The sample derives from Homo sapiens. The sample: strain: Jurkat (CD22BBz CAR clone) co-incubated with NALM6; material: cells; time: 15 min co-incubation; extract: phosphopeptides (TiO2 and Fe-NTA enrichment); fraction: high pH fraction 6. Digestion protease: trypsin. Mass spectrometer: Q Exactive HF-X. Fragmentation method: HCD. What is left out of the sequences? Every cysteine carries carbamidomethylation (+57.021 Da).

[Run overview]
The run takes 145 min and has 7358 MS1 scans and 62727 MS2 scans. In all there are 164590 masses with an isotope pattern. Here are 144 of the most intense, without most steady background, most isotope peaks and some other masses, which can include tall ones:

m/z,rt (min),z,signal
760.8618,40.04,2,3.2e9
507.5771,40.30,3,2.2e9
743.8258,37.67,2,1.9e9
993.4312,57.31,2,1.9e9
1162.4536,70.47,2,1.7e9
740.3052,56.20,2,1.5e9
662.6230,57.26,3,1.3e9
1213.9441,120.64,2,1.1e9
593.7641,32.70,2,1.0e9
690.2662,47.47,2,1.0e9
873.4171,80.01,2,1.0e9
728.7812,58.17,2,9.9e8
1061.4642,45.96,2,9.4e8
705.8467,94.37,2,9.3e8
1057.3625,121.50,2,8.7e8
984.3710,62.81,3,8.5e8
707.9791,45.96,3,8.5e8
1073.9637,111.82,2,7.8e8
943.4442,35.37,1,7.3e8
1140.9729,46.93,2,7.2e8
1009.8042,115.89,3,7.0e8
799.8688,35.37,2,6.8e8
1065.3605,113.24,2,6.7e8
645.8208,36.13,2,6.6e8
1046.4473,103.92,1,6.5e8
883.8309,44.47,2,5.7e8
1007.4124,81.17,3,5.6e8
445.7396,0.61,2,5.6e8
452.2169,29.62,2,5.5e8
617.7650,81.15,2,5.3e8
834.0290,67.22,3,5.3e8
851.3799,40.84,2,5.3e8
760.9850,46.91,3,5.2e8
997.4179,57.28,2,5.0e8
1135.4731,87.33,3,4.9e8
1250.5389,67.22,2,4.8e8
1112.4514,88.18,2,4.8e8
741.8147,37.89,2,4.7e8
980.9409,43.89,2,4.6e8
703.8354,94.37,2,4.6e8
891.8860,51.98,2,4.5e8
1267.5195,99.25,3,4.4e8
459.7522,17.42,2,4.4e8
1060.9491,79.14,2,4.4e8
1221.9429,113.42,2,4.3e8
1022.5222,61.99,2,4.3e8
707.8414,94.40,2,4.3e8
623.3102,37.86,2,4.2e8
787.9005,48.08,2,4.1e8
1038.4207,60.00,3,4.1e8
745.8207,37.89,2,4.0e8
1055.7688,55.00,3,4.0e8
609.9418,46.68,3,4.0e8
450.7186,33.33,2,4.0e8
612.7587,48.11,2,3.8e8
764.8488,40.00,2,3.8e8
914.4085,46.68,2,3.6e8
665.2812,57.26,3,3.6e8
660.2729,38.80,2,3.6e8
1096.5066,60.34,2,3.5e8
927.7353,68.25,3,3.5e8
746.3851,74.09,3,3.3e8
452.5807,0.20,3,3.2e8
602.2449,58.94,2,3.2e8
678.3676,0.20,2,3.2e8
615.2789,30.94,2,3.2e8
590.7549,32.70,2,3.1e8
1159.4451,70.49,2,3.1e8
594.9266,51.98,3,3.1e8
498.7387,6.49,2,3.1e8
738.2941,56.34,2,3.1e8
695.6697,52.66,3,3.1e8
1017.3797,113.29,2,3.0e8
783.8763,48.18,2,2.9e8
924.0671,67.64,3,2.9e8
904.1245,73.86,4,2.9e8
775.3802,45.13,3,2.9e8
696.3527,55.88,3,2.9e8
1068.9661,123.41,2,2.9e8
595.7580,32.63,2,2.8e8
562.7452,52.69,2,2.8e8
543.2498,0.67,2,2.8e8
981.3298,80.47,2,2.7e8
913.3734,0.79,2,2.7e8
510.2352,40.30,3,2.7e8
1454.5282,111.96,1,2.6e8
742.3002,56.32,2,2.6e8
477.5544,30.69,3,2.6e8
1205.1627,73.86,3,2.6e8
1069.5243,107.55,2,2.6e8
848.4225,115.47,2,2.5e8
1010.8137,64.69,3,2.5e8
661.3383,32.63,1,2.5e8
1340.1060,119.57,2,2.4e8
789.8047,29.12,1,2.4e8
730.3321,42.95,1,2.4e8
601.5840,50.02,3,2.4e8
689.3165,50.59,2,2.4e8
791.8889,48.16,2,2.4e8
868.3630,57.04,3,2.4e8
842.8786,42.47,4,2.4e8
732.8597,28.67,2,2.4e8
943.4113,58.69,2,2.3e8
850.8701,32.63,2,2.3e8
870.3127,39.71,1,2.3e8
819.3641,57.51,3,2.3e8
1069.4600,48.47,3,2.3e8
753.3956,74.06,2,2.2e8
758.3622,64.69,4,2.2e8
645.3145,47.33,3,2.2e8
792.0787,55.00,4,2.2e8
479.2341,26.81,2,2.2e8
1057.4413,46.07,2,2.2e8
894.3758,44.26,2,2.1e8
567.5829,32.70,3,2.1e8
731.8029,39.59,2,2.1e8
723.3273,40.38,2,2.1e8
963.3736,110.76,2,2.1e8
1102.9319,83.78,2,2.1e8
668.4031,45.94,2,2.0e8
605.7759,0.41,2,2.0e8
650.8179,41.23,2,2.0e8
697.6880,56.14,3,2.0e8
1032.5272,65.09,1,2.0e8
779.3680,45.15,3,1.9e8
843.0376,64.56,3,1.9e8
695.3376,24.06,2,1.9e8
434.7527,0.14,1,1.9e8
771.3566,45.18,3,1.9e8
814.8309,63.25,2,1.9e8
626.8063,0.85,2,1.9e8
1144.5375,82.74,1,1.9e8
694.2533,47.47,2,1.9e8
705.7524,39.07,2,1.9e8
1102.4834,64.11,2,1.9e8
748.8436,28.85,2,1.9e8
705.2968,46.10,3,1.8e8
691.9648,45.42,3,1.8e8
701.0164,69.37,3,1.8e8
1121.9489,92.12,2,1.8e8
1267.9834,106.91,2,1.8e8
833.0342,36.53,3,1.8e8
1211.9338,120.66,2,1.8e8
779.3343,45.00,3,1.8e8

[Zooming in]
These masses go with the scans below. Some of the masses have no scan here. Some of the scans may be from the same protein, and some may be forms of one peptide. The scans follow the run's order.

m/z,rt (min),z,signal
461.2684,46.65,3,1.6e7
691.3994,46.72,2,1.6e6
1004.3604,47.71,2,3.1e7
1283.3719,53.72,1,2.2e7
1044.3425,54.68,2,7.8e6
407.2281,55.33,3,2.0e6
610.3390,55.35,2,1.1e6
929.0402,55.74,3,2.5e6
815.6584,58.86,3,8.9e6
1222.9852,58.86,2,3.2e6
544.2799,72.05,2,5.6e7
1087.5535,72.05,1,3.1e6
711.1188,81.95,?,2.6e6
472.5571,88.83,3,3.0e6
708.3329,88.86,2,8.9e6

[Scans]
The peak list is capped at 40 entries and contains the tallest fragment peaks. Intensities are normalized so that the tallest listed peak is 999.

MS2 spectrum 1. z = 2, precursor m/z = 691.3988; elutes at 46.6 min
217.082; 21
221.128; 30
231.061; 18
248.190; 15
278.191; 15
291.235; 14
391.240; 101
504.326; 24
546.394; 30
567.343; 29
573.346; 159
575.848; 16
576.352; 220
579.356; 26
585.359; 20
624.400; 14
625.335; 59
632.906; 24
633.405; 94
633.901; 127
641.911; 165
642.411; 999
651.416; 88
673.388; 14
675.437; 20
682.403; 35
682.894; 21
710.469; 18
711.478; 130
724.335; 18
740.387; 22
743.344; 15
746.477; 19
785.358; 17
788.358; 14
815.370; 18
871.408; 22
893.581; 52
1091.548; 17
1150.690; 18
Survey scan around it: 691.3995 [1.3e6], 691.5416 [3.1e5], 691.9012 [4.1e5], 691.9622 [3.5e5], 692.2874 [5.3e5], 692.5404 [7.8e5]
Matched peaks:
| m/z | ion |
|---|---|
| 711.48 | y6 |
| 391.24 | b3 +R[+6.0201]ID |
| 504.33 | b4 +I |
| 893.58 | y8-H3PO4 |
| 573.35 | b5-H3PO4 |
| 567.34 | b10-H3PO4²⁺ |
| 642.41 | parent-H3PO4²⁺ |
| 682.40 | parent-H2O²⁺ |
| 682.89 | parent-NH3²⁺ |
Candidate: R[+6.0201]IDIS[+79.9663]PSTLR[+6.0201]K[+4.0251] (confidence 70%); alternatively anything else (confidence 30%)

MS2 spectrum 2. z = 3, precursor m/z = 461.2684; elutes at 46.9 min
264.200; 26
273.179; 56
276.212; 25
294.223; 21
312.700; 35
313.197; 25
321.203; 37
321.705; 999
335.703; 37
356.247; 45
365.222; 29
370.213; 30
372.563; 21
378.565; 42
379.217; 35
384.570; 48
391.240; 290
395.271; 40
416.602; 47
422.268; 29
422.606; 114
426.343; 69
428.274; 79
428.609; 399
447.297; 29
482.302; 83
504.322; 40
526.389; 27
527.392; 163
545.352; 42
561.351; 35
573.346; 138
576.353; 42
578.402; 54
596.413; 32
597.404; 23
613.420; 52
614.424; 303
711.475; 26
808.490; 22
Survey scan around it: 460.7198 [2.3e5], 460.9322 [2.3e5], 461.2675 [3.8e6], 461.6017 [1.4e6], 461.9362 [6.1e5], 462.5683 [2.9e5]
Matched peaks:
| m/z | ion |
|---|---|
| 426.34 | y3 +LR[+6.0201]K[+4.0251] |
| 527.39 | y4 +T |
| 264.20 | y4²⁺ |
| 614.42 | y5 +S |
| 711.48 | y6 +P |
| 276.21 | b2 +R[+6.0201]I |
| 391.24 | b3 +D |
| 504.32 | b4 +I |
| 596.41 | y5-H2O |
| 447.30 | y8-H3PO4²⁺ |
| 561.35 | y10-H3PO4²⁺ |
| 573.35 | b5-H3PO4 |
| 335.70 | b6-H3PO4²⁺ |
| 379.22 | b7-H3PO4²⁺ |
| 428.61 | parent-H3PO4³⁺ |
Candidate: R[+6.0201]IDIS[+79.9663]PSTLR[+6.0201]K[+4.0251] (confidence 99%)

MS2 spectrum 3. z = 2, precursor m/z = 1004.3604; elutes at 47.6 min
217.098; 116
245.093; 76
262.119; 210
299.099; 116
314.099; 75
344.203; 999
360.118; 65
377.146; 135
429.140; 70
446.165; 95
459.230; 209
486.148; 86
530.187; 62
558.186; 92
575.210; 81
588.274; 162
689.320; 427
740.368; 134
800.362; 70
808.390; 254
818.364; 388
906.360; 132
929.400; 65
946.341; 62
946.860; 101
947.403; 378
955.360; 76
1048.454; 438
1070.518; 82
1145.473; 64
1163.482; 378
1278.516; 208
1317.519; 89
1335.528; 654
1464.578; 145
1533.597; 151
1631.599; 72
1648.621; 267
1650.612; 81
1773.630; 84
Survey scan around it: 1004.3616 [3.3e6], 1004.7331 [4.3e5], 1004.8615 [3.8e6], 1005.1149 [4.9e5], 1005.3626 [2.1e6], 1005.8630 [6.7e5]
Matched peaks:
| m/z | ion |
|---|---|
| 344.20 | y2 +YR[+6.0201] |
| 459.23 | y3 +D |
| 588.27 | y4 +E |
| 689.32 | y5 +T |
| 818.36 | y6 +E |
| 947.40 | y7 +E |
| 1048.45 | y8 +T |
| 1163.48 | y9 +D |
| 1278.52 | y10 +D |
| 1335.53 | y11 +G |
| 1464.58 | y12 +E |
| 262.12 | b2 +FN |
| 377.15 | b3 +D |
| 929.40 | y7-H2O |
| 1145.47 | y9-H2O |
| 1317.52 | y11-H2O |
| 1533.60 | y13-H3PO4 |
| 1648.62 | y14-H3PO4 |
| 245.09 | b2-NH3 |
| 360.12 | b3-NH3 |
| 446.17 | b4-H3PO4 |
| 575.21 | b5-H3PO4 |
Candidate: FNDS[+79.9663]EGDDTEETEDYR[+6.0201] (confidence 99%)

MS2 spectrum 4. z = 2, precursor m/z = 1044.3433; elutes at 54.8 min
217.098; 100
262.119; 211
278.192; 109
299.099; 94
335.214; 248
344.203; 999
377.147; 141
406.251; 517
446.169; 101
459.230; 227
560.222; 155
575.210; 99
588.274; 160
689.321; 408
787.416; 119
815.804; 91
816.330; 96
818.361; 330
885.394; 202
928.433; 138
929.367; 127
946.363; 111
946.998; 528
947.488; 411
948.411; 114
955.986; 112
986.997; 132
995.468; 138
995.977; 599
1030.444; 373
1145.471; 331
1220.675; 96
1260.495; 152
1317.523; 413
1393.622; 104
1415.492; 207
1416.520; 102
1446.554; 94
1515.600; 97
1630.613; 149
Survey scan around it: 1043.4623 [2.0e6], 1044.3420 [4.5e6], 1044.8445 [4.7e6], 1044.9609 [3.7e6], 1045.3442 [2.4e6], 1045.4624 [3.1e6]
Relative to scan 3, the neutral mass is about 79.97 Da heavier. Recurring here: that scan's b2, b3, y2, y3, y4, y5 and y6. Moved by the same mass: scan 3's y11 to 1415.49.
Matched peaks:
| m/z | ion |
|---|---|
| 344.20 | y2 +YR[+6.0201] |
| 459.23 | y3 +D |
| 588.27 | y4 +E |
| 689.32 | y5 +T |
| 818.36 | y6 +E |
| 1415.49 | y11 |
| 262.12 | b2 +FN |
| 377.15 | b3 +D |
| 1030.44 | y8-H3PO4 |
| 1145.47 | y9-H3PO4 |
| 1260.50 | y10-H3PO4 |
| 1317.52 | y11-H3PO4 |
| 1446.55 | y12-H3PO4 |
| 446.17 | b4-H3PO4 |
| 575.21 | b5-H3PO4 |
Candidate: FNDS[+79.9663]EGDDT[+79.9663]EETEDYR[+6.0201] (confidence 99%)

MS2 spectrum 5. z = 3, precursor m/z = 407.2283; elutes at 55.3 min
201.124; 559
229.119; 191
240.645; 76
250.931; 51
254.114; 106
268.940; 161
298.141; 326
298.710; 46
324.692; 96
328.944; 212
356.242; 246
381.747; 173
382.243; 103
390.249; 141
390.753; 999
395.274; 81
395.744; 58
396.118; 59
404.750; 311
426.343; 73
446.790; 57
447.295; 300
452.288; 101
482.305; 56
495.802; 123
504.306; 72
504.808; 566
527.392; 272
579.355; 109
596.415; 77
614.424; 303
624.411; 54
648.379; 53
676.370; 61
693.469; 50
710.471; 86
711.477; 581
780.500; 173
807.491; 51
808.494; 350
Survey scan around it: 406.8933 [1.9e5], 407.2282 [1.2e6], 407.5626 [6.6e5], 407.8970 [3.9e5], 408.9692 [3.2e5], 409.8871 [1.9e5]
Compared with scan 2, the neutral mass is about 162.12 Da lighter. Shared peaks include scan 2's y3, y4, y5 and y6. Shifted by that mass: scan 2's b3 to 229.12 (b2 here).
Matched peaks:
| m/z | ion |
|---|---|
| 426.34 | y3 +LR[+6.0201]K[+4.0251] |
| 527.39 | y4 +T |
| 614.42 | y5 +S |
| 711.48 | y6 +P |
| 356.24 | y6²⁺ |
| 229.12 | b2 +ID |
| 596.42 | y5-H2O |
| 298.71 | y5-H2O²⁺ |
| 693.47 | y6-H2O |
| 780.50 | y7-H3PO4 |
| 390.75 | y7-H3PO4²⁺ |
| 447.30 | y8-H3PO4²⁺ |
| 504.81 | y9-H3PO4²⁺ |
| 201.12 | a2 |
| 396.12 | int(DIS[+79.9663]) |
Candidate: IDIS[+79.9663]PSTLR[+6.0201]K[+4.0251] (confidence 99%)

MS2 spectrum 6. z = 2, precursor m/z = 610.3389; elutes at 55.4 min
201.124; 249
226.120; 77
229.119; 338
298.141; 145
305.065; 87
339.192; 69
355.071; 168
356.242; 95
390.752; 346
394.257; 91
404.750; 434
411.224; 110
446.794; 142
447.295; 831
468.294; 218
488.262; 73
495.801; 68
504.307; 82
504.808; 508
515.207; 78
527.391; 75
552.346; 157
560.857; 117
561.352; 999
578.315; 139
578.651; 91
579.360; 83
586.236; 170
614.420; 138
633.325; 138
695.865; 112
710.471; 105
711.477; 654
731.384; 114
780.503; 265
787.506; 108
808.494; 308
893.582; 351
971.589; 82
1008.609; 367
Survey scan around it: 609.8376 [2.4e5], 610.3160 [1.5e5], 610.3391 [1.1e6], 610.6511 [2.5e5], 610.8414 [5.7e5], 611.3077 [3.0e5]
The same neutral mass as scan 5, in a different charge state and at about the same time. The peaks in common include scan 5's b2, y4, y5, y6 and y6²⁺.
Matched peaks:
| m/z | ion |
|---|---|
| 527.39 | y4 |
| 614.42 | y5 +S |
| 711.48 | y6 +P |
| 356.24 | y6²⁺ |
| 229.12 | b2 +ID |
| 780.50 | y7-H3PO4 |
| 390.75 | y7-H3PO4²⁺ |
| 893.58 | y8-H3PO4 |
| 447.30 | y8-H3PO4²⁺ |
| 1008.61 | y9-H3PO4 |
| 504.81 | y9-H3PO4²⁺ |
| 411.22 | b4-H3PO4 |
| 201.12 | a2 |
| 561.35 | parent-H3PO4²⁺ |
Candidate: IDIS[+79.9663]PSTLR[+6.0201]K[+4.0251] (confidence 99%)

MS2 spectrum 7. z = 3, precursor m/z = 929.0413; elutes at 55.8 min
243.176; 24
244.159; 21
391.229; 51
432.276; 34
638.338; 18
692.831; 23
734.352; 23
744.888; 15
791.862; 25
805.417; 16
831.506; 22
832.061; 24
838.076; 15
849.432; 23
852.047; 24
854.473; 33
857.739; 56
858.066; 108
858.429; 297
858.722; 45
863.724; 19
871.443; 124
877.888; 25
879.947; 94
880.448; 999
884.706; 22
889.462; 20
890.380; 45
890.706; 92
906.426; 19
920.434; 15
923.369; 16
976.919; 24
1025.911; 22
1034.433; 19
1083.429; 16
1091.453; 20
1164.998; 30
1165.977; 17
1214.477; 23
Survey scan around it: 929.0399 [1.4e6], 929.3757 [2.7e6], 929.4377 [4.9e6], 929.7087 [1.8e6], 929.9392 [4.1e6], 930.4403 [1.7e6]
Matched peaks:
| m/z | ion |
|---|---|
| 391.23 | y5²⁺ |
| 692.83 | y10²⁺ |
| 734.35 | y11-H3PO4²⁺ |
| 791.86 | y12-H3PO4²⁺ |
| 877.89 | y14-H3PO4²⁺ |
| 1025.91 | y16-H3PO4²⁺ |
| 1083.43 | y17-H3PO4²⁺ |
| 243.18 | b2-H2O |
| 244.16 | b2-NH3 |
| 923.37 | parent-NH3³⁺ |
Candidate: QK[+4.0251]FNDS[+79.9663]EGDDT[+79.9663]EETEDYR[+6.0201]QFR[+6.0201] (confidence 80%); alternatively QK[+4.0251]FNDS[+79.9663]EGDDTEET[+79.9663]EDYR[+6.0201]QFR[+6.0201] (confidence 10%)
The site of the modification is ambiguous.

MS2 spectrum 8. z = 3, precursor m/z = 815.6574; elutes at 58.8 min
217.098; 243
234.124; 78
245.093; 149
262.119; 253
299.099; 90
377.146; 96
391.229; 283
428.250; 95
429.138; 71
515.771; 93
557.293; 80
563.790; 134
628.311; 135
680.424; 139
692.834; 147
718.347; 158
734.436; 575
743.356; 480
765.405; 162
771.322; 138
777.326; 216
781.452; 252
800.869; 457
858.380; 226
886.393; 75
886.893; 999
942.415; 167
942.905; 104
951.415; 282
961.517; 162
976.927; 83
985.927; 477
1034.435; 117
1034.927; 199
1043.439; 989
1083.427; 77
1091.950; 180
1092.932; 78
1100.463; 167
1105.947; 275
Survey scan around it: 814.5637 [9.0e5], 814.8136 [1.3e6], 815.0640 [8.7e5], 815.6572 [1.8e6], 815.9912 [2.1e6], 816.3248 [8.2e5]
Relative to scan 3, this peptide measures about 437.24 Da heavier. Recurring here: scan 3's b2 and b3. Moved by the same mass: scan 3's y2 to 781.45 (y5 here).
Matched peaks:
| m/z | ion |
|---|---|
| 781.45 | y5 |
| 391.23 | y5²⁺ |
| 563.79 | y8²⁺ +TED |
| 628.31 | y9²⁺ +E |
| 692.83 | y10²⁺ +E |
| 743.36 | y11²⁺ +T |
| 800.87 | y12²⁺ +D |
| 858.38 | y13²⁺ +D |
| 886.89 | y14²⁺ +G |
| 951.42 | y15²⁺ +E |
| 262.12 | b2 +FN |
| 377.15 | b3 +D |
| 942.42 | y15-H2O²⁺ |
| 942.91 | y15-NH3²⁺ |
| 985.93 | y16-H3PO4²⁺ |
| 1043.44 | y17-H3PO4²⁺ |
| 1083.43 | y17-H2O²⁺ |
| 1100.46 | y18-H3PO4²⁺ |
| 245.09 | b2-NH3 |
| 234.12 | a2 |
Candidate: FNDS[+79.9663]EGDDTEETEDYR[+6.0201]QFR[+6.0201] (confidence 99%)

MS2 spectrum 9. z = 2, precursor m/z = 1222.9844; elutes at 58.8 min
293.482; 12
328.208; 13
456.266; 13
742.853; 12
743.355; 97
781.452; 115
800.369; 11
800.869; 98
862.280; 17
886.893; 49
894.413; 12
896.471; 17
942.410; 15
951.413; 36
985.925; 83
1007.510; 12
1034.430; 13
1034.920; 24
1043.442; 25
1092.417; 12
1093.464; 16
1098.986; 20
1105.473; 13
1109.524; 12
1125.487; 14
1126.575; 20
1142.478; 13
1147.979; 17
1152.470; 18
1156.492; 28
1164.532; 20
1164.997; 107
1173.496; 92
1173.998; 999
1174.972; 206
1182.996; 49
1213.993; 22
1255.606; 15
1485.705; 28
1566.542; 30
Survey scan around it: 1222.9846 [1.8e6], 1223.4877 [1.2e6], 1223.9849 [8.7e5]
The same neutral mass as scan 8, at another charge and at about the same time. Recurring here: that scan's y5, y11²⁺, y12²⁺, y14²⁺ and y15²⁺.
Matched peaks:
| m/z | ion |
|---|---|
| 328.21 | y2 +FR[+6.0201] |
| 456.27 | y3 +Q |
| 781.45 | y5 +YR[+6.0201] |
| 896.47 | y6 +D |
| 1126.58 | y8 +TE |
| 1255.61 | y9 +E |
| 1485.71 | y11 +TE |
| 743.36 | y11²⁺ |
| 800.87 | y12²⁺ +D |
| 886.89 | y14²⁺ +GD |
| 951.41 | y15²⁺ +E |
| 1034.92 | y16²⁺ +S[+79.9663] |
| 1092.42 | y17²⁺ +D |
| 1007.51 | y7-H2O |
| 942.41 | y15-H2O²⁺ |
| 985.93 | y16-H3PO4²⁺ |
| 1043.44 | y17-H3PO4²⁺ |
| 862.28 | b8-H3PO4 |
| 1566.54 | b14-H3PO4 |
| 1174.00 | parent-H3PO4²⁺ |
Candidate: FNDS[+79.9663]EGDDTEETEDYR[+6.0201]QFR[+6.0201] (confidence 99%)

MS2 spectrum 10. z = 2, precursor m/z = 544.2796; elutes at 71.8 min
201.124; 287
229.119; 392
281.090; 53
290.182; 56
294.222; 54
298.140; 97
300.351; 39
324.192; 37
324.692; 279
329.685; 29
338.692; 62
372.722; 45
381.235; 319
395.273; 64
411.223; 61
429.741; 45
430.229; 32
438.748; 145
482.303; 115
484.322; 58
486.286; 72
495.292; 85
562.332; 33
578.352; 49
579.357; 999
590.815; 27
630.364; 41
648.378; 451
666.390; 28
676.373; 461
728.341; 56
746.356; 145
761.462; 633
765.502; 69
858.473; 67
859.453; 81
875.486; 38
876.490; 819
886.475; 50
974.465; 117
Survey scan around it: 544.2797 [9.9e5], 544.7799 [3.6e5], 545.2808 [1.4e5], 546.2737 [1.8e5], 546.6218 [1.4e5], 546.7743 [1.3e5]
Compared with scan 5, the neutral mass is about 132.12 Da lighter. Recurring here: that scan's b2. Shifted by that mass, divided by the ion's charge: scan 5's y3 to 294.22 (y2 here), y4 to 395.27 (y3 here), y5 to 482.30 (y4 here), y6 to 579.36 (y5 here), y6²⁺ to 290.18 (y5²⁺ here).
Matched peaks:
| m/z | ion |
|---|---|
| 294.22 | y2 +LR[+6.0201] |
| 395.27 | y3 +T |
| 482.30 | y4 +S |
| 579.36 | y5 +P |
| 290.18 | y5²⁺ |
| 746.36 | y6 +S[+79.9663] |
| 859.45 | y7 +I |
| 430.23 | y7²⁺ |
| 974.47 | y8 +D |
| 229.12 | b2 +ID |
| 562.33 | y5-NH3 |
| 648.38 | y6-H3PO4 |
| 728.34 | y6-H2O |
| 324.69 | y6-H3PO4²⁺ |
| 761.46 | y7-H3PO4 |
| 381.24 | y7-H3PO4²⁺ |
| 876.49 | y8-H3PO4 |
| 438.75 | y8-H3PO4²⁺ |
| 324.19 | b3-H2O |
| 411.22 | b4-H3PO4 |
| 201.12 | a2 |
| 495.29 | parent-H3PO4²⁺ |
| 281.09 | int(IS[+79.9663]) |
Candidate: IDIS[+79.9663]PSTLR[+6.0201] (confidence 99%)

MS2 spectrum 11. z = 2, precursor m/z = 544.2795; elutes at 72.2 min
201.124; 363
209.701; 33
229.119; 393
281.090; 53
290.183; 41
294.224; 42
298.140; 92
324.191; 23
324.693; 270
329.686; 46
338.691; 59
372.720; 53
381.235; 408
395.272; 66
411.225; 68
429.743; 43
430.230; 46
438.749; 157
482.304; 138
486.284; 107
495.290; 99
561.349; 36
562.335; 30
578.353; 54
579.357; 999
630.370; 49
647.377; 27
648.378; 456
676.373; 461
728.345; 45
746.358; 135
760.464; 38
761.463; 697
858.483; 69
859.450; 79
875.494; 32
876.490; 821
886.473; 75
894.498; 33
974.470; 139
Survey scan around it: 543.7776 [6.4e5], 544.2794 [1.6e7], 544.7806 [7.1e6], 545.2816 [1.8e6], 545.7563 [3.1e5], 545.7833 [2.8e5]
The same precursor as scan 10 and at about the same time. Recurring here: that scan's y3, y4, y5, y5²⁺, y6, y7, y7²⁺ and y8.
Matched peaks:
| m/z | ion |
|---|---|
| 294.22 | y2 +LR[+6.0201] |
| 395.27 | y3 +T |
| 482.30 | y4 +S |
| 579.36 | y5 +P |
| 290.18 | y5²⁺ |
| 746.36 | y6 +S[+79.9663] |
| 859.45 | y7 +I |
| 430.23 | y7²⁺ |
| 974.47 | y8 +D |
| 229.12 | b2 +ID |
| 561.35 | y5-H2O |
| 562.34 | y5-NH3 |
| 648.38 | y6-H3PO4 |
| 728.35 | y6-H2O |
| 324.69 | y6-H3PO4²⁺ |
| 761.46 | y7-H3PO4 |
| 381.24 | y7-H3PO4²⁺ |
| 876.49 | y8-H3PO4 |
| 438.75 | y8-H3PO4²⁺ |
| 324.19 | b3-H2O |
| 411.23 | b4-H3PO4 |
| 201.12 | a2 |
| 495.29 | parent-H3PO4²⁺ |
| 281.09 | int(IS[+79.9663]) |
Candidate: IDIS[+79.9663]PSTLR[+6.0201] (confidence 99%)

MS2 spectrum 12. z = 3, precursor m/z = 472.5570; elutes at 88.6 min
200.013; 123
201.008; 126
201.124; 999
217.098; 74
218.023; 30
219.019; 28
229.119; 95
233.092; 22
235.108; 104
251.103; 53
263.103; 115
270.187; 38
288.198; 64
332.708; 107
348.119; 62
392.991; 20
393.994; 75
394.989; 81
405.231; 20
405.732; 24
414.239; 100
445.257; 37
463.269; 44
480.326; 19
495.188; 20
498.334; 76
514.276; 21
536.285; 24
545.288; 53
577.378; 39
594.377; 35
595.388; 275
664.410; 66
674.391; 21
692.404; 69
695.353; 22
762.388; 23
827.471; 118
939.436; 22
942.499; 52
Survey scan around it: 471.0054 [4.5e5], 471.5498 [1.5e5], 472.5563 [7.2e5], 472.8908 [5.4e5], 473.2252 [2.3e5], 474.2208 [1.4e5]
Matched peaks:
| m/z | ion |
|---|---|
| 288.20 | y2 +HK[+4.0251] |
| 498.33 | y4 +PL |
| 595.39 | y5 +P |
| 762.39 | y6 +S[+79.9663] |
| 229.12 | b2 +DL |
| 270.19 | y2-H2O |
| 480.33 | y4-H2O |
| 664.41 | y6-H3PO4 |
| 332.71 | y6-H3PO4²⁺ |
| 827.47 | y7-H3PO4 |
| 414.24 | y7-H3PO4²⁺ |
| 942.50 | y8-H3PO4 |
| 545.29 | y9-H3PO4²⁺ |
| 201.12 | a2 |
| 235.11 | int(FD-CO) |
| 263.10 | int(FD) |
| 445.26 | int(PPLH) |
Candidate: DLFDYS[+79.9663]PPLHK[+4.0251] (confidence 99%)

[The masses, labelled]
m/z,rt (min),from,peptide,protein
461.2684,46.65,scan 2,R[+6.0201]IDIS[+79.9663]PSTLR[+6.0201]K[+4.0251],BCLAF1
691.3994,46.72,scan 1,R[+6.0201]IDIS[+79.9663]PSTLR[+6.0201]K[+4.0251] (uncertain),"BCLAF1, if the peptide is right"
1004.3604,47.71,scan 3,FNDS[+79.9663]EGDDTEETEDYR[+6.0201],BCLAF1
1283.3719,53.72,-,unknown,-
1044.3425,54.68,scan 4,FNDS[+79.9663]EGDDT[+79.9663]EETEDYR[+6.0201],BCLAF1
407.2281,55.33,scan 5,IDIS[+79.9663]PSTLR[+6.0201]K[+4.0251],BCLAF1
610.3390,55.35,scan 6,IDIS[+79.9663]PSTLR[+6.0201]K[+4.0251],BCLAF1
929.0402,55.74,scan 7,QK[+4.0251]FNDS[+79.9663]EGDDT[+79.9663]EETEDYR[+6.0201]QFR[+6.0201] (site uncertain),BCLAF1
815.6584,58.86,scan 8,FNDS[+79.9663]EGDDTEETEDYR[+6.0201]QFR[+6.0201],BCLAF1
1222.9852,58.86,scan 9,FNDS[+79.9663]EGDDTEETEDYR[+6.0201]QFR[+6.0201],BCLAF1
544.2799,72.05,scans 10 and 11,IDIS[+79.9663]PSTLR[+6.0201],BCLAF1
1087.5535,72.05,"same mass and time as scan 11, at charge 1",IDIS[+79.9663]PSTLR[+6.0201],BCLAF1
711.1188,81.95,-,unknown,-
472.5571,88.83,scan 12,DLFDYS[+79.9663]PPLHK[+4.0251],BCLAF1
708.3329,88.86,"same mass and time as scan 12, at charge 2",DLFDYS[+79.9663]PPLHK[+4.0251],BCLAF1

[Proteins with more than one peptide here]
- Scans 2, 3, 4, 5, 6, 7, 8, 9, 10, 11 and 12: 7 peptides of Bcl-2-associated transcription factor 1 (BCLAF1, Q9NYF8). These scans cover residues 392-412, 507-517 and 654-664 of its 920 residues. Scan 1 may belong here too.